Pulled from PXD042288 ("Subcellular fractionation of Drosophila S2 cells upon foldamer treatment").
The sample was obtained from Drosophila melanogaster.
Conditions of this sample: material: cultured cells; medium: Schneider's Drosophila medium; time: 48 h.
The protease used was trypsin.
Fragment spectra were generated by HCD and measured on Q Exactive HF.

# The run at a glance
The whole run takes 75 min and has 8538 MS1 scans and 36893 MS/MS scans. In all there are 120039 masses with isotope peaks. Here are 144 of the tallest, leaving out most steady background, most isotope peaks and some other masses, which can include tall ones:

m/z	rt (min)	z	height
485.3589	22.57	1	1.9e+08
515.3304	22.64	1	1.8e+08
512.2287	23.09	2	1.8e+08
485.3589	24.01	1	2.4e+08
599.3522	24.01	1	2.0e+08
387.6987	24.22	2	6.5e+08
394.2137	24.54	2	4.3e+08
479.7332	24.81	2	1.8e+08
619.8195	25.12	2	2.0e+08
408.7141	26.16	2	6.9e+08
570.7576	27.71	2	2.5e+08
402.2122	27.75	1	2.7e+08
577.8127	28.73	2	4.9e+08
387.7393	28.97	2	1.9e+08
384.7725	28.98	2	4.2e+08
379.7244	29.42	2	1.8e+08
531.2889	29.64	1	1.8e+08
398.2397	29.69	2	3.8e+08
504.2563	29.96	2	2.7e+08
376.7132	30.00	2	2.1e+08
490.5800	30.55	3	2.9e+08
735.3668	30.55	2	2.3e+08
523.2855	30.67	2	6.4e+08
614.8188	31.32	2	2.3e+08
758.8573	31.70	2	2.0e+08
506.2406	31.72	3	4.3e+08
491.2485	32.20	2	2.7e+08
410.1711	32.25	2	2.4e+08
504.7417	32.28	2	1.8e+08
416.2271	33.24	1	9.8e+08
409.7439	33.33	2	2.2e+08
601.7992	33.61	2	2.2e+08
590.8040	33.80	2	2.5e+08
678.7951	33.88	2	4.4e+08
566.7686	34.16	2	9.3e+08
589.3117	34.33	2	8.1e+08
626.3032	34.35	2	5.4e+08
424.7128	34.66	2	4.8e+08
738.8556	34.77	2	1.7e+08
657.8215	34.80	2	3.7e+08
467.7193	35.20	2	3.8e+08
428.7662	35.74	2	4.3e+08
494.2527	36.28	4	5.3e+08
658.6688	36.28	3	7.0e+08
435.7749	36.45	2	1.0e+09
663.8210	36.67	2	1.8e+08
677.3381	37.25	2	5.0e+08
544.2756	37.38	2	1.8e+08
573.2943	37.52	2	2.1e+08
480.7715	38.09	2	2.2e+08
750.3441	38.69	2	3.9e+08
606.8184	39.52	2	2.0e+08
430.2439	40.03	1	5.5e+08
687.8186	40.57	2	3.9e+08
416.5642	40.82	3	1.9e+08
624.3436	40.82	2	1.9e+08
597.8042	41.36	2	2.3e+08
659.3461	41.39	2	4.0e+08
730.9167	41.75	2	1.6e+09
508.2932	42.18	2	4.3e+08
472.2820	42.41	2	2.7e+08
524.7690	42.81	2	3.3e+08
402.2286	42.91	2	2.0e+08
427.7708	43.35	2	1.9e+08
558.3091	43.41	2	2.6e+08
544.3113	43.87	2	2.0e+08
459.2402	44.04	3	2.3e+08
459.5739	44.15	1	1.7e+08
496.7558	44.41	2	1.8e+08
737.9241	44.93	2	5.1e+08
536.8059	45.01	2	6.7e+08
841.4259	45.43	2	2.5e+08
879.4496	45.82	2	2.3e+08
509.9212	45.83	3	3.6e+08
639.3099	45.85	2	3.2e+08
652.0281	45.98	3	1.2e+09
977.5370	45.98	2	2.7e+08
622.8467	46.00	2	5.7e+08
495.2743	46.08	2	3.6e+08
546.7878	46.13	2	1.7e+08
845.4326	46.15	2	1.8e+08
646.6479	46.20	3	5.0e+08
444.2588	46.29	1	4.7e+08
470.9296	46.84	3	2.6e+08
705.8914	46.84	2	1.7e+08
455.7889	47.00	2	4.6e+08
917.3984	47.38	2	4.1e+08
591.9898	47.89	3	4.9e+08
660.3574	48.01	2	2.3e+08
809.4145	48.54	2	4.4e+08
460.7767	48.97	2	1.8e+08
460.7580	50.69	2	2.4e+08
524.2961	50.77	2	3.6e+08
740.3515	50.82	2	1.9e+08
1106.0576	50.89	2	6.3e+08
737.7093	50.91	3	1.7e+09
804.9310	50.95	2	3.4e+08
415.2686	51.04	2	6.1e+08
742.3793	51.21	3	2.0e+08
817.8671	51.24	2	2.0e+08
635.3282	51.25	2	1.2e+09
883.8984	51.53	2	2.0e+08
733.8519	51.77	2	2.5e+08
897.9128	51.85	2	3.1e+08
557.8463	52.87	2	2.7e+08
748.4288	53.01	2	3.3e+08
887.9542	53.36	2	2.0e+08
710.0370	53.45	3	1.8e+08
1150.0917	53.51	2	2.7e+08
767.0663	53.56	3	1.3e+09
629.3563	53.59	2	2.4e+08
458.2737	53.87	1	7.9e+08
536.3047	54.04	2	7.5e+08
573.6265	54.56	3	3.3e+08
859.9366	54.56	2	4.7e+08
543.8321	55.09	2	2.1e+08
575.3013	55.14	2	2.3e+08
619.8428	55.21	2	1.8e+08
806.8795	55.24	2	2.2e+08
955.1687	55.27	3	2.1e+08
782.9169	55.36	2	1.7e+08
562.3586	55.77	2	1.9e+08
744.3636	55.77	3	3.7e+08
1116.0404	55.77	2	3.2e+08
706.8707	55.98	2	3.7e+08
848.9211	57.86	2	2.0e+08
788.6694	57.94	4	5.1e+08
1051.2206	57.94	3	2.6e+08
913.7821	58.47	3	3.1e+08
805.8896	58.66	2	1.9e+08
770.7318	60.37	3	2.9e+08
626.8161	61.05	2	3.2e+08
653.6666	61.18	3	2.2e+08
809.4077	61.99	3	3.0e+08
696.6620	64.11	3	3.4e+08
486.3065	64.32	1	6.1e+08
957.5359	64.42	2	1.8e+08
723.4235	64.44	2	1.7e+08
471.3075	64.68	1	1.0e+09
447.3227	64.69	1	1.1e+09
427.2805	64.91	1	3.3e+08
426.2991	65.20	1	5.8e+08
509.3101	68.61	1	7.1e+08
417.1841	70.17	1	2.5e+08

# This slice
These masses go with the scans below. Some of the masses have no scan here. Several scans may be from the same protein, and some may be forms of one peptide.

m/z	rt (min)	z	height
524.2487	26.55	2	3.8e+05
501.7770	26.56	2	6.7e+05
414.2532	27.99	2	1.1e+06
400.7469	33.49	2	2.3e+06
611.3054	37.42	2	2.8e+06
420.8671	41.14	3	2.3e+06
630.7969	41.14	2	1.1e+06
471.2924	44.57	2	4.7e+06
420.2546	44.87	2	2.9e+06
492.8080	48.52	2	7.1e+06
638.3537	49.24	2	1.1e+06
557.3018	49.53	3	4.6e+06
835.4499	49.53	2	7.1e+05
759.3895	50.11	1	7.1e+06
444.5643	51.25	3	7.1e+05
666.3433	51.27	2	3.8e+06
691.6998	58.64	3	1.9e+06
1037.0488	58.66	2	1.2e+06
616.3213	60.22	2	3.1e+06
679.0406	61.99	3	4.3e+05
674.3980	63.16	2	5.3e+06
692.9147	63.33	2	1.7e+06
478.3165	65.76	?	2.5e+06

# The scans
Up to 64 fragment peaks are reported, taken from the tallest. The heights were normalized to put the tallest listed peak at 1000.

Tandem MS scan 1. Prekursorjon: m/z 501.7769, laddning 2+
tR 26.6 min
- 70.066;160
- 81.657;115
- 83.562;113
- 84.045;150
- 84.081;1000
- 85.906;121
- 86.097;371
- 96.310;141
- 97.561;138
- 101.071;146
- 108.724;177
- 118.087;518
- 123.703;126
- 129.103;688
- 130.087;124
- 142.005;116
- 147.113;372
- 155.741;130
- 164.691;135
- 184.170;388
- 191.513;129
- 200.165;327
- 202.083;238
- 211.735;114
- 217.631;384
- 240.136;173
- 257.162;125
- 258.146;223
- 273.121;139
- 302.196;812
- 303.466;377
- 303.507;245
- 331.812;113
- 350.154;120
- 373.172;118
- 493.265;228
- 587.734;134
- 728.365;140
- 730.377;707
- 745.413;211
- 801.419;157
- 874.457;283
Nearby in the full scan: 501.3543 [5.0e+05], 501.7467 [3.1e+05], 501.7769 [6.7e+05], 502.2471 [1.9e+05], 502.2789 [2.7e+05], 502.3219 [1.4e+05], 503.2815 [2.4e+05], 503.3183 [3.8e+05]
Putative IDs: {"KEDLELQK": 0.70, "none of these": 0.30}
Protein: MMS19 nucleotide excision repair protein (Mms19, Q95U54), if the peptide is right
Labelled peaks:
m/z 147.113: y1
m/z 745.413: y6
m/z 874.457: y7
m/z 258.146: b2
m/z 373.172: b3
m/z 129.103: y1-H2O
m/z 130.087: y1-NH3
m/z 257.162: y2-H2O
m/z 240.136: b2-H2O
m/z 493.265: precursor-NH3++
m/z 84.045: Imm-E-H2O
m/z 84.081: Imm-K-NH3
m/z 86.097: Imm-L/I
m/z 101.071: Imm-Q

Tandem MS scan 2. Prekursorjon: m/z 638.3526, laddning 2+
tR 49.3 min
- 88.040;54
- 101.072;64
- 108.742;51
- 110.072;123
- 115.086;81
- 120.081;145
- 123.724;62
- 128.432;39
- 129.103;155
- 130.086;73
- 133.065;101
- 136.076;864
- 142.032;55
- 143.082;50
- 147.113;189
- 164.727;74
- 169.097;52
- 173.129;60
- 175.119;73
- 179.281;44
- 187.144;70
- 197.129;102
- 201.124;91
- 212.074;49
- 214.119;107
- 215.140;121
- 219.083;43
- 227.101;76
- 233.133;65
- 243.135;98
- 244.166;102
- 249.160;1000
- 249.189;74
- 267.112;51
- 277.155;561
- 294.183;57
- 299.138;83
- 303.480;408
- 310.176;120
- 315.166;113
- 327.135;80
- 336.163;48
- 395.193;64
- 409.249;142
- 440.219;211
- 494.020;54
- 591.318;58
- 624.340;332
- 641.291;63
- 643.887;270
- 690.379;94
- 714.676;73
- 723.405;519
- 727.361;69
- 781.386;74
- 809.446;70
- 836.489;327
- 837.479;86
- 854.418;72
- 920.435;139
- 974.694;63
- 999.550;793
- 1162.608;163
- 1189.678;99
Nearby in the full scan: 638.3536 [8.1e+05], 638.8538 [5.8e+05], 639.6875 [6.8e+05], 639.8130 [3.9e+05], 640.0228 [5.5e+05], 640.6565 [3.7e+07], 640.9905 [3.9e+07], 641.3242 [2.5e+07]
Putative IDs: {"IYYIVSQVYK": 0.99}
Protein: MMS19 nucleotide excision repair protein (Mms19, Q95U54)
Labelled peaks:
m/z 147.113: y1
m/z 310.176: y2
m/z 409.249: y3
m/z 624.340: y5
m/z 723.405: y6
m/z 836.489: y7
m/z 999.550: y8
m/z 1162.608: y9
m/z 277.155: b2
m/z 440.219: b3
m/z 129.103: y1-H2O
m/z 130.086: y1-NH3
m/z 249.160: a2
m/z 299.138: YY-CO internal
m/z 315.166: VSQ internal
m/z 327.135: YY internal
m/z 101.072: Imm-Q
m/z 136.076: Imm-Y

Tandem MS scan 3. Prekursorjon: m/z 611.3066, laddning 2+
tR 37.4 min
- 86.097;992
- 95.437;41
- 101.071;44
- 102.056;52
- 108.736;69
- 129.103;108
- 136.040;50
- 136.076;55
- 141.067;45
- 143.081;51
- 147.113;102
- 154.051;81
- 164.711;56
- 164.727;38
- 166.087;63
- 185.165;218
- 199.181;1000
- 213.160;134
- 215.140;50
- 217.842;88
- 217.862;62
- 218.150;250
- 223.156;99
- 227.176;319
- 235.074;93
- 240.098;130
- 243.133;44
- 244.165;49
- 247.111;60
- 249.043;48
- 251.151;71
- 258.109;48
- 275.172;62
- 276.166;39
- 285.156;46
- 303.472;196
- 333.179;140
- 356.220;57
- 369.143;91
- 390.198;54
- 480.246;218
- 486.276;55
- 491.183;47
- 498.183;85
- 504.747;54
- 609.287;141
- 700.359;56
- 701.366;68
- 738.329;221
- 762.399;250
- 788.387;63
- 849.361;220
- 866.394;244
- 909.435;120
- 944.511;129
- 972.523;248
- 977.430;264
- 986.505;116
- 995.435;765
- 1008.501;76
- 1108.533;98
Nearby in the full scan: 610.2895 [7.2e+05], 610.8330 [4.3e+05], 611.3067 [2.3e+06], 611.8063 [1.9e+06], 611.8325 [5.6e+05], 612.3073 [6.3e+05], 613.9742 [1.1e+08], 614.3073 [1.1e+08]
Putative IDs: {"LIEQEEFDAK": 0.99}
Protein: MMS19 nucleotide excision repair protein (Mms19, Q95U54)
Labelled peaks:
m/z 147.113: y1
m/z 218.150: y2
m/z 333.179: y3
m/z 480.246: y4
m/z 609.287: y5
m/z 738.329: y6
m/z 866.394: y7
m/z 995.435: y8
m/z 1108.533: y9
m/z 227.176: b2
m/z 356.220: b3
m/z 129.103: y1-H2O
m/z 849.361: y7-NH3
m/z 977.430: y8-H2O
m/z 199.181: a2
m/z 215.140: IE-CO internal
m/z 240.098: EQ-H2O internal
m/z 243.133: IE internal
m/z 258.109: EQ internal
m/z 86.097: Imm-L/I
m/z 101.071: Imm-Q
m/z 102.056: Imm-E
Likely interfering peptide: LVVM[Oxidation]SATLDAGK, charge 2, m/z 610.83; its peaks: b2 213.160, y3 275.172, y4 390.198, y8 762.399, y9 909.435, y10 1008.501

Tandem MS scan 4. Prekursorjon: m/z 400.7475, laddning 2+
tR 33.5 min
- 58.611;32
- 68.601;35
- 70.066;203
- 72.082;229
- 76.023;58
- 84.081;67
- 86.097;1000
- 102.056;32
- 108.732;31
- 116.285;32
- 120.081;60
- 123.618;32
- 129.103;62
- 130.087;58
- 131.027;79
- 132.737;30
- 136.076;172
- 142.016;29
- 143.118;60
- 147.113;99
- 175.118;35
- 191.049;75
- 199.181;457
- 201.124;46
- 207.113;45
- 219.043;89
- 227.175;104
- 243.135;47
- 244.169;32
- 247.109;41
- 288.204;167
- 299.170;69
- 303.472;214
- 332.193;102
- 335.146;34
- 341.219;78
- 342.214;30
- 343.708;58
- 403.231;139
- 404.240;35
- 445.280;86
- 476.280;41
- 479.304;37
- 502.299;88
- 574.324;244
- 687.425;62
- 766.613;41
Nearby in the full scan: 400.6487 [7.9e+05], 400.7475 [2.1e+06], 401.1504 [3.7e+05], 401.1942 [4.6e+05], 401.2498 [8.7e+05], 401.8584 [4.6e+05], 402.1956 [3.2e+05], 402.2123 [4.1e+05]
Putative IDs: {"LIELGQK": 0.90}
Protein: MMS19 nucleotide excision repair protein (Mms19, Q95U54)
Labelled peaks:
m/z 147.113: y1
m/z 332.193: y3
m/z 445.280: y4
m/z 574.324: y5
m/z 227.175: b2
m/z 129.103: y1-H2O
m/z 130.087: y1-NH3
m/z 199.181: a2
m/z 243.135: IE internal
m/z 299.170: LGQ internal
m/z 84.081: Imm-K-NH3
m/z 86.097: Imm-L/I
m/z 102.056: Imm-E

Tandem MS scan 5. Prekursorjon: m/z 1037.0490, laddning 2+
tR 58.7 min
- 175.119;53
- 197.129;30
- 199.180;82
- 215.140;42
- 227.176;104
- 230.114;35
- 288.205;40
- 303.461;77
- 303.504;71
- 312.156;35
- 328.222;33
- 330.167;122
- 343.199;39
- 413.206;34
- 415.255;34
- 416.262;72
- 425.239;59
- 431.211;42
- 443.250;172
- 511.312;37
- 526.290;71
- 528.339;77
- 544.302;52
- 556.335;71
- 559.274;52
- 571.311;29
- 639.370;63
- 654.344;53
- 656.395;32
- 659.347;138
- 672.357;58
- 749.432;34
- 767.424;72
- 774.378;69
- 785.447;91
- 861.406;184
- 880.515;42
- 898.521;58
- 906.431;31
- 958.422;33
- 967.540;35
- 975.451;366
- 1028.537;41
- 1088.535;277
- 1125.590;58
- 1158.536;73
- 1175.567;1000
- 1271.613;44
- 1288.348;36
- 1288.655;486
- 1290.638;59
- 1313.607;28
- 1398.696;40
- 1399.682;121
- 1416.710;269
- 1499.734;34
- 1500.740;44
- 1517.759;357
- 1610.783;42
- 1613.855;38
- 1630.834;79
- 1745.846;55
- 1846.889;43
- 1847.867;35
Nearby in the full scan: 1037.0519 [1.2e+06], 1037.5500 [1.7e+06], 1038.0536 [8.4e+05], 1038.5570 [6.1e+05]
Putative IDs: {"LLTDLTQLSLNSDNEQLR": 0.99}
Protein: MMS19 nucleotide excision repair protein (Mms19, Q95U54)
Labelled peaks:
m/z 175.119: y1
m/z 288.205: y2
m/z 416.262: y3
m/z 659.347: y5
m/z 774.378: y6
m/z 861.406: y7
m/z 975.451: y8
m/z 1088.535: y9
m/z 1175.567: y10
m/z 1288.655: y11
m/z 1416.710: y12
m/z 1517.759: y13
m/z 1630.834: y14
m/z 227.176: b2
m/z 328.222: b3
m/z 443.250: b4
m/z 556.335: b5
m/z 785.447: b7
m/z 898.521: b8
m/z 958.422: y8-NH3
m/z 1158.536: y10-NH3
m/z 1271.613: y11-NH3
m/z 1398.696: y12-H2O
m/z 1399.682: y12-NH3
m/z 1499.734: y13-H2O
m/z 1500.740: y13-NH3
m/z 425.239: b4-H2O
m/z 639.370: b6-H2O
m/z 767.424: b7-H2O
m/z 880.515: b8-H2O
m/z 967.540: b9-H2O
m/z 199.180: a2
m/z 415.255: a4
m/z 528.339: a5
m/z 1028.537: precursor-NH3++
m/z 197.129: LT-H2O internal
m/z 215.140: LT internal
m/z 230.114: TQ internal
m/z 312.156: LTD-H2O internal
m/z 330.167: LTD internal
m/z 343.199: LTQ internal
m/z 431.211: TDLT internal

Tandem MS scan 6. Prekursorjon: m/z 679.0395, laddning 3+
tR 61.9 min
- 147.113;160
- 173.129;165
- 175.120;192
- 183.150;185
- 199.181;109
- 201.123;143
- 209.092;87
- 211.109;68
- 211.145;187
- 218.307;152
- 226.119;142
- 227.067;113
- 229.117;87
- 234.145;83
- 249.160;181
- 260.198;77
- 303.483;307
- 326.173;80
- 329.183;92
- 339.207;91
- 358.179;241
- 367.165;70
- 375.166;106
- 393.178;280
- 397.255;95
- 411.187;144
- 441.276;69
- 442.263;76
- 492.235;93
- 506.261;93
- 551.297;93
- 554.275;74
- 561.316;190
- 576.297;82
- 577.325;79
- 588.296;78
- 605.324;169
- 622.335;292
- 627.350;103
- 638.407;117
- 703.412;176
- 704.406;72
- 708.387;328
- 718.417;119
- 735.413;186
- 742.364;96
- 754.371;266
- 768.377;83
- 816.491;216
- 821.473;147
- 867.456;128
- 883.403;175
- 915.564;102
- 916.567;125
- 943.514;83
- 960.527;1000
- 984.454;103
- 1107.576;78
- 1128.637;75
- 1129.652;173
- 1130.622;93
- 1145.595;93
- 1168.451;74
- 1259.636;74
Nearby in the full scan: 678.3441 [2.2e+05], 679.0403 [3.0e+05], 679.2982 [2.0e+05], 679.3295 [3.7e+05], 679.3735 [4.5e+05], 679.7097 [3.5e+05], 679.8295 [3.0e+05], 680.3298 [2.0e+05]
Putative IDs: {"IYTNLLPLM[Oxidation]PQIAFTQR": 0.99}
Protein: MMS19 nucleotide excision repair protein (Mms19, Q95U54)
Labelled peaks:
m/z 175.120: y1
m/z 551.297: y4
m/z 622.335: y5
m/z 735.413: y6
m/z 960.527: y8
m/z 1107.576: y9
m/z 554.275: y9++
m/z 492.235: b4
m/z 605.324: b5
m/z 718.417: b6
m/z 943.514: y8-NH3
m/z 588.296: b5-NH3
m/z 249.160: a2
m/z 329.183: TNL internal
m/z 339.207: PQI internal
m/z 358.179: PLM[Oxidation] internal

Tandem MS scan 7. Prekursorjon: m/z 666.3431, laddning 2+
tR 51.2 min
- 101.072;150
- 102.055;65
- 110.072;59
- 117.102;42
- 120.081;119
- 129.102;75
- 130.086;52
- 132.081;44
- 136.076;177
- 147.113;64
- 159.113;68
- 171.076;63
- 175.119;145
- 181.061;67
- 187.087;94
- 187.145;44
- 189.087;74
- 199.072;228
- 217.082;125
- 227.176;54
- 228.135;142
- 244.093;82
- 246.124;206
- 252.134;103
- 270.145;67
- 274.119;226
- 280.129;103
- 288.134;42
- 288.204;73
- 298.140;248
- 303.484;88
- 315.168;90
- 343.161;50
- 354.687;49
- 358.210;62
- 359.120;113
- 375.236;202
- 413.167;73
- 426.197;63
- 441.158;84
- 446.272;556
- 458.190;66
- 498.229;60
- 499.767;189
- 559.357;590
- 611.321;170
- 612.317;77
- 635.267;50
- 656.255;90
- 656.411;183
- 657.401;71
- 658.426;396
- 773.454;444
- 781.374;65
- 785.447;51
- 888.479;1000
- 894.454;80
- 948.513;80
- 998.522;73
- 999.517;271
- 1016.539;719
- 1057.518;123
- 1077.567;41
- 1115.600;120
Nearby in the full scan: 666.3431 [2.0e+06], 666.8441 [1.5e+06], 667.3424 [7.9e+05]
Putative IDs: {"ESVQDDVIASLR": 0.99}
Protein: MMS19 nucleotide excision repair protein (Mms19, Q95U54)
Labelled peaks:
m/z 175.119: y1
m/z 288.204: y2
m/z 375.236: y3
m/z 446.272: y4
m/z 559.357: y5
m/z 658.426: y6
m/z 773.454: y7
m/z 888.479: y8
m/z 1016.539: y9
m/z 1115.600: y10
m/z 217.082: b2
m/z 358.210: y3-NH3
m/z 998.522: y9-H2O
m/z 999.517: y9-NH3
m/z 499.767: y9-H2O++
m/z 199.072: b2-H2O
m/z 298.140: b3-H2O
m/z 426.197: b4-H2O
m/z 656.255: b6-H2O
m/z 102.055: a1
m/z 189.087: a2
m/z 228.135: VQ internal
m/z 244.093: QD internal
m/z 315.168: SVQ internal
m/z 343.161: VQD internal
m/z 359.120: QDD internal
m/z 458.190: VQDD internal
m/z 101.072: Imm-Q

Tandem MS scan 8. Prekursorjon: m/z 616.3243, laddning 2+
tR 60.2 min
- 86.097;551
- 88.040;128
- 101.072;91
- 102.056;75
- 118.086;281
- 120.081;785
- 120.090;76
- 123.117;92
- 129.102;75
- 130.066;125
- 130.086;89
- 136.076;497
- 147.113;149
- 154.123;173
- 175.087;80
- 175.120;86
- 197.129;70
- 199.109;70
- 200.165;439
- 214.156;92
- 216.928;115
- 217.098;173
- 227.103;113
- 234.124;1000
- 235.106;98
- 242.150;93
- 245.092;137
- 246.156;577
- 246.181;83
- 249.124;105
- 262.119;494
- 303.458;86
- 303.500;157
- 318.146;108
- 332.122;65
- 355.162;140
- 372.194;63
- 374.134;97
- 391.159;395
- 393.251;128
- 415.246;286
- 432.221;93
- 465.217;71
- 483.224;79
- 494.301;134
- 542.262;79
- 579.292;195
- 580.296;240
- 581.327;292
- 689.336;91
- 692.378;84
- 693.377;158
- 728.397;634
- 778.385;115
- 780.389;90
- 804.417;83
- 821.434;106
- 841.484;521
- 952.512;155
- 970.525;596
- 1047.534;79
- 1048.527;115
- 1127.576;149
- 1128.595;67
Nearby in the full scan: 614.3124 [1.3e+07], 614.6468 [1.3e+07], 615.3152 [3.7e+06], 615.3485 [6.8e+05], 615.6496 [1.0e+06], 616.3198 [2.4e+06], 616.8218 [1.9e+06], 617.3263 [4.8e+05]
Putative IDs: {"NFEIFSTFVK": 0.99}
Protein: MMS19 nucleotide excision repair protein (Mms19, Q95U54)
Labelled peaks:
m/z 147.113: y1
m/z 246.181: y2
m/z 393.251: y3
m/z 494.301: y4
m/z 581.327: y5
m/z 728.397: y6
m/z 841.484: y7
m/z 970.525: y8
m/z 262.119: b2
m/z 391.159: b3
m/z 129.102: y1-H2O
m/z 130.086: y1-NH3
m/z 952.512: y8-H2O
m/z 245.092: b2-NH3
m/z 374.134: b3-NH3
m/z 234.124: a2
m/z 217.098: FS-H2O internal
m/z 235.106: FS internal
m/z 249.124: TF internal
m/z 483.224: FSTF internal
m/z 86.097: Imm-L/I
m/z 102.056: Imm-E
m/z 120.081: Imm-F

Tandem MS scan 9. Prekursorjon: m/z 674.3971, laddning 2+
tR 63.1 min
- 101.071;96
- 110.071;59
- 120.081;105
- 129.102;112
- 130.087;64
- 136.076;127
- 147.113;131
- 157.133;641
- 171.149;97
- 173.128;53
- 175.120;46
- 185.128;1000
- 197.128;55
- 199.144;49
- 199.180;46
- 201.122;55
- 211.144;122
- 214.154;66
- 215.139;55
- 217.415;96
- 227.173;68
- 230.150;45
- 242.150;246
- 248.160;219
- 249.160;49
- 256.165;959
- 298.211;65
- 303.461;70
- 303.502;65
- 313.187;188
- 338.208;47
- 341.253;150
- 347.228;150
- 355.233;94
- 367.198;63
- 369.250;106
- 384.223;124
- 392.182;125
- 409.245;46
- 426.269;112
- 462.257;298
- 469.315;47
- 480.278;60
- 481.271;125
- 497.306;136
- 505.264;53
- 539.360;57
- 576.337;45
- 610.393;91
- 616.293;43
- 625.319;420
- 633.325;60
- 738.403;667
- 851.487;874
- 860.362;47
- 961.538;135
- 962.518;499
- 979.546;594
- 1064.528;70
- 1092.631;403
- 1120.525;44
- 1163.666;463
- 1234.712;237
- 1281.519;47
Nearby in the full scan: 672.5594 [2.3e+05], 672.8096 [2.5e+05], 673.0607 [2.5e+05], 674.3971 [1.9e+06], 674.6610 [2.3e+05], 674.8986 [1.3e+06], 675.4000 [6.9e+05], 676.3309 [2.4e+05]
Putative IDs: {"IAALQLLYDVTK": 0.99}
Protein: MMS19 nucleotide excision repair protein (Mms19, Q95U54)
Labelled peaks:
m/z 147.113: y1
m/z 248.160: y2
m/z 347.228: y3
m/z 462.257: y4
m/z 625.319: y5
m/z 738.403: y6
m/z 851.487: y7
m/z 979.546: y8
m/z 1092.631: y9
m/z 1163.666: y10
m/z 1234.712: y11
m/z 185.128: b2
m/z 256.165: b3
m/z 369.250: b4
m/z 497.306: b5
m/z 610.393: b6
m/z 129.102: y1-H2O
m/z 130.087: y1-NH3
m/z 230.150: y2-H2O
m/z 961.538: y8-H2O
m/z 962.518: y8-NH3
m/z 481.271: y8-H2O++
m/z 480.278: b5-NH3
m/z 157.133: a2
m/z 341.253: a4
m/z 469.315: a5
m/z 173.128: VT-CO internal
m/z 199.180: LL-CO internal
m/z 201.122: VT internal
m/z 214.154: LQ-CO internal
m/z 227.173: LL internal
m/z 242.150: LQ internal
m/z 313.187: ALQ internal
m/z 355.233: LQL internal
m/z 384.223: AALQ internal
m/z 392.182: LYD internal
m/z 426.269: ALQL internal
m/z 505.264: LLYD internal
m/z 101.071: Imm-Q
m/z 136.076: Imm-Y

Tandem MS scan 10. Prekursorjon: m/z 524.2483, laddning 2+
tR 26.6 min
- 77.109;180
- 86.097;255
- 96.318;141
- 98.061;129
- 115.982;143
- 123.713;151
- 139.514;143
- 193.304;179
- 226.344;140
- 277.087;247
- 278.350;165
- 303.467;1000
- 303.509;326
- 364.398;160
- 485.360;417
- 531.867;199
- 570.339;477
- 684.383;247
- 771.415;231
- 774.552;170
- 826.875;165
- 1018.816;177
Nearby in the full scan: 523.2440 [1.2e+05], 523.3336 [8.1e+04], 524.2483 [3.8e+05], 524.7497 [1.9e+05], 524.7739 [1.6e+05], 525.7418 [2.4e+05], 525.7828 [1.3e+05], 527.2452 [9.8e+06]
Putative IDs: {"M[Oxidation]ESNPANLR": 0.90}
Protein: MMS19 nucleotide excision repair protein (Mms19, Q95U54)
Labelled peaks:
m/z 570.339: y5
m/z 684.383: y6
m/z 771.415: y7
m/z 277.087: b2
m/z 86.097: Imm-L/I

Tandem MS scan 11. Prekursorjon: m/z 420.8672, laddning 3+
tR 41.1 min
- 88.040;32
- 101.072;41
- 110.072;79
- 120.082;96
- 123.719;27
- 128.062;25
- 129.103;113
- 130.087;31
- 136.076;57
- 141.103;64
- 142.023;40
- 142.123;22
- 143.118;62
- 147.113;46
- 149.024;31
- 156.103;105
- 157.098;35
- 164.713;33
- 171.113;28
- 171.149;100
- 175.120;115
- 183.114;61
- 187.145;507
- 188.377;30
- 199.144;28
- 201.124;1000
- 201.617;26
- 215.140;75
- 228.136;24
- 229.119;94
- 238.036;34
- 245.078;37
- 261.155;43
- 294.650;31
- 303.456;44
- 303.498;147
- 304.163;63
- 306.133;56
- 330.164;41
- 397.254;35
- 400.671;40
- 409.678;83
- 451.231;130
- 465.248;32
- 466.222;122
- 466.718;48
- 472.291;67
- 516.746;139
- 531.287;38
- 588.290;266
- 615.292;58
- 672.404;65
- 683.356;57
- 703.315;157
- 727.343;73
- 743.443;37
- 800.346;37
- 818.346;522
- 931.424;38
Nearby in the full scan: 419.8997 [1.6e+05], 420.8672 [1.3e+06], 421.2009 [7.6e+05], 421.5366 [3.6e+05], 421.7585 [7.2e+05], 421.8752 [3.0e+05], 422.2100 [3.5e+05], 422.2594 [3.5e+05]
Putative IDs: {"DITLDDHFER": 0.99}
Protein: MMS19 nucleotide excision repair protein (Mms19, Q95U54)
Labelled peaks:
m/z 175.120: y1
m/z 304.163: y2
m/z 451.231: y3
m/z 588.290: y4
m/z 294.650: y4++
m/z 703.315: y5
m/z 818.346: y6
m/z 409.678: y6++
m/z 931.424: y7
m/z 466.222: y7++
m/z 516.746: y8++
m/z 229.119: b2
m/z 330.164: b3
m/z 800.346: y6-H2O
m/z 400.671: y6-H2O++
m/z 88.040: a1
m/z 201.124: a2
m/z 187.145: IT-CO internal
m/z 215.140: IT internal
m/z 110.072: Imm-H
m/z 120.082: Imm-F

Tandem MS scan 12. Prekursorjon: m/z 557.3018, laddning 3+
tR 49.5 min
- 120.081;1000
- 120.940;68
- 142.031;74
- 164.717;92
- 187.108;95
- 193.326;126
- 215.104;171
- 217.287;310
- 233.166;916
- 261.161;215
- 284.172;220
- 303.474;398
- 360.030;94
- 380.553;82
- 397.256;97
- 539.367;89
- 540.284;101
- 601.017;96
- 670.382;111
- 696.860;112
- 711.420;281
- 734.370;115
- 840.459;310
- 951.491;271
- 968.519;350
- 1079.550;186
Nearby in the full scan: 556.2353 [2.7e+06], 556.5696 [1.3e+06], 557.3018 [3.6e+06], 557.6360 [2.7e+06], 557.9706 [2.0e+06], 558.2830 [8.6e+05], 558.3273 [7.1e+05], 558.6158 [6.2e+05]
Putative IDs: {"FIVDVQQESNLLHK": 0.90}
Protein: MMS19 nucleotide excision repair protein (Mms19, Q95U54)
Labelled peaks:
m/z 284.172: y2
m/z 397.256: y3
m/z 711.420: y6
m/z 840.459: y7
m/z 968.519: y8
m/z 261.161: b2
m/z 951.491: y8-NH3
m/z 1079.550: y9-NH3
m/z 540.284: y9-NH3++
m/z 696.860: y12-NH3++
m/z 233.166: a2
m/z 187.108: VD-CO internal
m/z 215.104: VD internal
m/z 120.081: Imm-F

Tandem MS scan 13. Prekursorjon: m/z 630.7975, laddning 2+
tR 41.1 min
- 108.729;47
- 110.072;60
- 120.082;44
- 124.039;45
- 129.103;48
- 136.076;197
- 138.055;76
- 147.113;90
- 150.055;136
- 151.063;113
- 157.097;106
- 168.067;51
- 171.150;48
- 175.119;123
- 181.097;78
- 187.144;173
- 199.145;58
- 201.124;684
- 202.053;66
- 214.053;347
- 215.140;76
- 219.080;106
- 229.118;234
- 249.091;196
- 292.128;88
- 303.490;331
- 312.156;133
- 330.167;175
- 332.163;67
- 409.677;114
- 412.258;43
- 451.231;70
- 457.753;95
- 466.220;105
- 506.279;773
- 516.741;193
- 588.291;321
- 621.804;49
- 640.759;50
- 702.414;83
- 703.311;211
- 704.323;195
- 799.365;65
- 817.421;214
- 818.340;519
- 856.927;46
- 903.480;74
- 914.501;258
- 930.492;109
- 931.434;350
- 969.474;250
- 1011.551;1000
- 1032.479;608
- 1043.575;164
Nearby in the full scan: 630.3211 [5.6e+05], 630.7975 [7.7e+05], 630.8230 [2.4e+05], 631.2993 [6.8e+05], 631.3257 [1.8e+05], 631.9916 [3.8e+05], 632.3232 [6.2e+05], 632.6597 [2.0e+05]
The same neutral mass as scan 11, in a different charge state and at about the same time. The peaks in common include scan 11's y3, y4, y5, y6, y6++, y7, y7++ and y8++.
Putative IDs: {"DITLDDHFER": 0.99}
Protein: MMS19 nucleotide excision repair protein (Mms19, Q95U54)
Labelled peaks:
m/z 175.119: y1
m/z 451.231: y3
m/z 588.291: y4
m/z 703.311: y5
m/z 818.340: y6
m/z 409.677: y6++
m/z 931.434: y7
m/z 466.220: y7++
m/z 1032.479: y8
m/z 516.741: y8++
m/z 229.118: b2
m/z 330.167: b3
m/z 312.156: b3-H2O
m/z 201.124: a2
m/z 110.072: Imm-H
m/z 120.082: Imm-F

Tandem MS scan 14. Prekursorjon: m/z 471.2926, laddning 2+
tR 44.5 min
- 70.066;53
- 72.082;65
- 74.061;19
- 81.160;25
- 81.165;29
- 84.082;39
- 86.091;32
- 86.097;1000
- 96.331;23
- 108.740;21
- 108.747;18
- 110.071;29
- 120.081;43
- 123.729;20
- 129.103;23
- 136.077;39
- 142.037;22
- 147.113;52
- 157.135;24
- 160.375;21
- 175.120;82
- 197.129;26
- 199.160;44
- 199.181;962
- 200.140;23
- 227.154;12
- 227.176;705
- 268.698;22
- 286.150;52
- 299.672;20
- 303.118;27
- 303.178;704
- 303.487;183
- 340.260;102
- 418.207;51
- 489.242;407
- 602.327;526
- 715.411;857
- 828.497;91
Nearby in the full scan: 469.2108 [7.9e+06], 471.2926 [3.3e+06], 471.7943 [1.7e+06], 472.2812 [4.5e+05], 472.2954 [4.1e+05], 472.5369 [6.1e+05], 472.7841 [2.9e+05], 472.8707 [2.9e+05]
Putative IDs: {"LLLLADQR": 0.99}
Protein: MMS19 nucleotide excision repair protein (Mms19, Q95U54)
Labelled peaks:
m/z 175.120: y1
m/z 303.178: y2
m/z 418.207: y3
m/z 489.242: y4
m/z 602.327: y5
m/z 715.411: y6
m/z 828.497: y7
m/z 227.176: b2
m/z 340.260: b3
m/z 286.150: y2-NH3
m/z 199.181: a2
m/z 86.097: Imm-L/I

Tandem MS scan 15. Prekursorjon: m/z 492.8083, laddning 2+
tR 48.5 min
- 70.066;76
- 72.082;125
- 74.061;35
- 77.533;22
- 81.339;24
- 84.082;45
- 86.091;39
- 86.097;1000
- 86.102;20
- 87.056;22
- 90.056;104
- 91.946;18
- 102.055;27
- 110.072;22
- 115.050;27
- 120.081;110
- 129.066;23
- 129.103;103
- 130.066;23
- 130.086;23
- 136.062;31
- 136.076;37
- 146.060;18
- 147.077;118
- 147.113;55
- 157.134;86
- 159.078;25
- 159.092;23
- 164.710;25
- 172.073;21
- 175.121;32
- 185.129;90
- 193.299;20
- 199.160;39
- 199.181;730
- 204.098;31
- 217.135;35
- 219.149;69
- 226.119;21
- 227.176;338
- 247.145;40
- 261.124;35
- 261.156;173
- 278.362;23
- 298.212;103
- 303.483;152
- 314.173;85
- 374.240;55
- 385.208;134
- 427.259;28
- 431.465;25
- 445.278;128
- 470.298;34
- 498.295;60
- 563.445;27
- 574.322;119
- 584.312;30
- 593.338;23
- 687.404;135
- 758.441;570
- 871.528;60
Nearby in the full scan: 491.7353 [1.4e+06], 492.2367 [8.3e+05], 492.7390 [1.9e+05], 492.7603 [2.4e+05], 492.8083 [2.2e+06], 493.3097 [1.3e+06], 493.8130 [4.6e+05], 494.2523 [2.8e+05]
Putative IDs: {"LLALEALNK": 0.99}
Protein: MMS19 nucleotide excision repair protein (Mms19, Q95U54)
Labelled peaks:
m/z 147.113: y1
m/z 261.156: y2
m/z 374.240: y3
m/z 445.278: y4
m/z 574.322: y5
m/z 687.404: y6
m/z 758.441: y7
m/z 871.528: y8
m/z 227.176: b2
m/z 298.212: b3
m/z 129.103: y1-H2O
m/z 130.086: y1-NH3
m/z 427.259: y8-H2O++
m/z 199.181: a2
m/z 157.134: LA-CO internal
m/z 185.129: LA internal
m/z 314.173: ALE internal
m/z 385.208: ALEA internal
m/z 84.082: Imm-K-NH3
m/z 86.097: Imm-L/I
m/z 87.056: Imm-N
m/z 102.055: Imm-E

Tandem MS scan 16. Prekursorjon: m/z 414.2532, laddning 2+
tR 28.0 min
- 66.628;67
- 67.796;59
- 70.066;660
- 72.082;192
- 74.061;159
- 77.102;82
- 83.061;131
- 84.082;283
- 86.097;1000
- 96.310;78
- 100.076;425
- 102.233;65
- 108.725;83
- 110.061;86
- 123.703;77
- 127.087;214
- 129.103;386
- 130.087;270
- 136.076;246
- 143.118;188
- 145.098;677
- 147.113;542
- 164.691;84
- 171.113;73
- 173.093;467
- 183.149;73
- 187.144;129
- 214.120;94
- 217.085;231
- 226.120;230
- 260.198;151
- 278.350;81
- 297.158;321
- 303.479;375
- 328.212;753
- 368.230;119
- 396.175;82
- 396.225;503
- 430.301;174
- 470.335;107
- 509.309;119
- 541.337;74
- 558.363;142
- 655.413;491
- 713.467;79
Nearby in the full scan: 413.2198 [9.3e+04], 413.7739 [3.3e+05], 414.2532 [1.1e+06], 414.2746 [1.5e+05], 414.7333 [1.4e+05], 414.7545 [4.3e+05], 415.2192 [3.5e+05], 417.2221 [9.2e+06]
Putative IDs: {"ATPQAVIK": 0.98}
Protein: MMS19 nucleotide excision repair protein (Mms19, Q95U54)
Labelled peaks:
m/z 147.113: y1
m/z 260.198: y2
m/z 430.301: y4
m/z 558.363: y5
m/z 655.413: y6
m/z 328.212: y6++
m/z 173.093: b2
m/z 129.103: y1-H2O
m/z 130.087: y1-NH3
m/z 541.337: y5-NH3
m/z 145.098: a2
m/z 143.118: AV-CO internal
m/z 171.113: AV internal
m/z 226.120: PQ internal
m/z 297.158: PQA internal
m/z 396.225: PQAV internal
m/z 509.309: PQAVI internal
m/z 70.066: Imm-P
m/z 72.082: Imm-V
m/z 74.061: Imm-T
m/z 84.082: Imm-K-NH3
m/z 86.097: Imm-L/I

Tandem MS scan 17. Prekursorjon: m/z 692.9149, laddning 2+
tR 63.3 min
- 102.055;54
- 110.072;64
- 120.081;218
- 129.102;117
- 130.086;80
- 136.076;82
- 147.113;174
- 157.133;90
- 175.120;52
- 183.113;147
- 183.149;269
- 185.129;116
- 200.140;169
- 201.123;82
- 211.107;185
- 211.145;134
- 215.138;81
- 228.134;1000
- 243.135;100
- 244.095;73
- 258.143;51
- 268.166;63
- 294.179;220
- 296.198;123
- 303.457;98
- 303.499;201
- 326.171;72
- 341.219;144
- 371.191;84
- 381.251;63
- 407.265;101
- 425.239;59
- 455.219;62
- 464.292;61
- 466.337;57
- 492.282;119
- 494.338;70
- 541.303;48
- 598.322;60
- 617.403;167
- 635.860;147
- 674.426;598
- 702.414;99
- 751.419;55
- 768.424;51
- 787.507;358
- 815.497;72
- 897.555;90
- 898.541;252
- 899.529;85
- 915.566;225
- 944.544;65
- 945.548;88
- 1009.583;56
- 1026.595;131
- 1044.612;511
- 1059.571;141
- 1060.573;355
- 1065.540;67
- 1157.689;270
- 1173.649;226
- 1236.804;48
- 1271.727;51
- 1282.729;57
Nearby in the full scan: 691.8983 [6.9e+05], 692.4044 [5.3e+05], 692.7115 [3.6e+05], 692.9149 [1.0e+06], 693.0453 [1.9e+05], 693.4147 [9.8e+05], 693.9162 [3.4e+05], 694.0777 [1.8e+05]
Putative IDs: {"LNIEQLGPLLFK": 0.99}
Protein: MMS19 nucleotide excision repair protein (Mms19, Q95U54)
Labelled peaks:
m/z 147.113: y1
m/z 294.179: y2
m/z 407.265: y3
m/z 617.403: y5
m/z 674.426: y6
m/z 787.507: y7
m/z 915.566: y8
m/z 1044.612: y9
m/z 1157.689: y10
m/z 1271.727: y11
m/z 228.134: b2
m/z 341.219: b3
m/z 598.322: b5
m/z 768.424: b7
m/z 129.102: y1-H2O
m/z 130.086: y1-NH3
m/z 898.541: y8-NH3
m/z 1026.595: y9-H2O
m/z 211.107: b2-NH3
m/z 200.140: a2
m/z 215.138: IE-CO internal
m/z 243.135: IE internal
m/z 268.166: LGP internal
m/z 371.191: IEQ internal
m/z 381.251: LGPL internal
m/z 102.055: Imm-E
m/z 120.081: Imm-F
Likely interfering peptide: LPIDELESLVVR, charge 2, m/z 691.90; its peaks: y1 175.120, b2 211.145, y6 702.414, y7 815.497, y8 944.544, y9 1059.571

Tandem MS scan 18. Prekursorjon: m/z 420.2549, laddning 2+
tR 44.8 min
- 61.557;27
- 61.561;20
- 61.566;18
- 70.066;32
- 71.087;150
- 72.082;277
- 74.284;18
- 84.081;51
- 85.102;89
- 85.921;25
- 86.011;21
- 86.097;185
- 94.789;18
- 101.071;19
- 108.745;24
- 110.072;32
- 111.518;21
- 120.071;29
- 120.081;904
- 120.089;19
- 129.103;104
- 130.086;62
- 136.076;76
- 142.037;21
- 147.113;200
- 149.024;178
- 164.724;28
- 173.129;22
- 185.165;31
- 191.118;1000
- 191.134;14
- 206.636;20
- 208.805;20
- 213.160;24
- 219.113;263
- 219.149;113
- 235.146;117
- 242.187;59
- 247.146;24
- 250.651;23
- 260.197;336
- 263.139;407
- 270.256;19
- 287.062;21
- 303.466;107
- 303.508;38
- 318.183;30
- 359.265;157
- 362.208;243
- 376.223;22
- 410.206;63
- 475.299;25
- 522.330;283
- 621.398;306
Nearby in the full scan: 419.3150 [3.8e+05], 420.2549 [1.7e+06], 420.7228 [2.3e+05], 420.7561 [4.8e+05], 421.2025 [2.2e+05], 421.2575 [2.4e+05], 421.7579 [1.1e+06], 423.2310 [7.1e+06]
Putative IDs: {"AFVYVLK": 0.99}
Protein: MMS19 nucleotide excision repair protein (Mms19, Q95U54)
Labelled peaks:
m/z 147.113: y1
m/z 260.197: y2
m/z 359.265: y3
m/z 522.330: y4
m/z 621.398: y5
m/z 219.113: b2
m/z 318.183: b3
m/z 129.103: y1-H2O
m/z 130.086: y1-NH3
m/z 242.187: y2-H2O
m/z 376.223: y6-NH3++
m/z 191.118: a2
m/z 185.165: VL-CO internal
m/z 213.160: VL internal
m/z 219.149: FV-CO internal
m/z 235.146: VY-CO internal
m/z 247.146: FV internal
m/z 263.139: VY internal
m/z 362.208: VYV internal
m/z 410.206: FVY internal
m/z 72.082: Imm-V
m/z 84.081: Imm-K-NH3
m/z 86.097: Imm-L/I
m/z 120.081: Imm-F
m/z 136.076: Imm-Y

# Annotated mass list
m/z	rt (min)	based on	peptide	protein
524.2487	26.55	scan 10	M[Oxidation]ESNPANLR	Mms19
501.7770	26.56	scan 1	KEDLELQK (uncertain)	Mms19, if the peptide is right
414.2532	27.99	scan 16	ATPQAVIK	Mms19
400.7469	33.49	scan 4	LIELGQK	Mms19
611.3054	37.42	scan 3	LIEQEEFDAK	Mms19
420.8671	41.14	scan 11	DITLDDHFER	Mms19
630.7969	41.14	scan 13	DITLDDHFER	Mms19
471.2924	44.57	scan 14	LLLLADQR	Mms19
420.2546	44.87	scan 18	AFVYVLK	Mms19
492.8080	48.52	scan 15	LLALEALNK	Mms19
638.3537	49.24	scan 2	IYYIVSQVYK	Mms19
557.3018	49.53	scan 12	FIVDVQQESNLLHK	Mms19
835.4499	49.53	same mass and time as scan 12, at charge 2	FIVDVQQESNLLHK	Mms19
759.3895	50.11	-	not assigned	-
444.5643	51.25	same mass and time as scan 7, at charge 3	ESVQDDVIASLR	Mms19
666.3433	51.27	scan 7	ESVQDDVIASLR	Mms19
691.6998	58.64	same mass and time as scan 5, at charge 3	LLTDLTQLSLNSDNEQLR	Mms19
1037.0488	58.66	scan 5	LLTDLTQLSLNSDNEQLR	Mms19
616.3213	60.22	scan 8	NFEIFSTFVK	Mms19
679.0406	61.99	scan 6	IYTNLLPLM[Oxidation]PQIAFTQR	Mms19
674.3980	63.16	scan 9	IAALQLLYDVTK	Mms19
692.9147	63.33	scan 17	LNIEQLGPLLFK	Mms19
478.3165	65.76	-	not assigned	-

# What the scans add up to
- Scans 2, 3, 4, 5, 6, 7, 8, 9, 10, 11, 12, 13, 14, 15, 16, 17 and 18: 16 peptides of MMS19 nucleotide excision repair protein (Mms19, Q95U54). These scans cover residues 397-406, 423-444, 516-525, 528-544, 564-601, 661-688, 702-710, 818-844 and 900-911 of its 959 residues. Scan 1 may belong here too.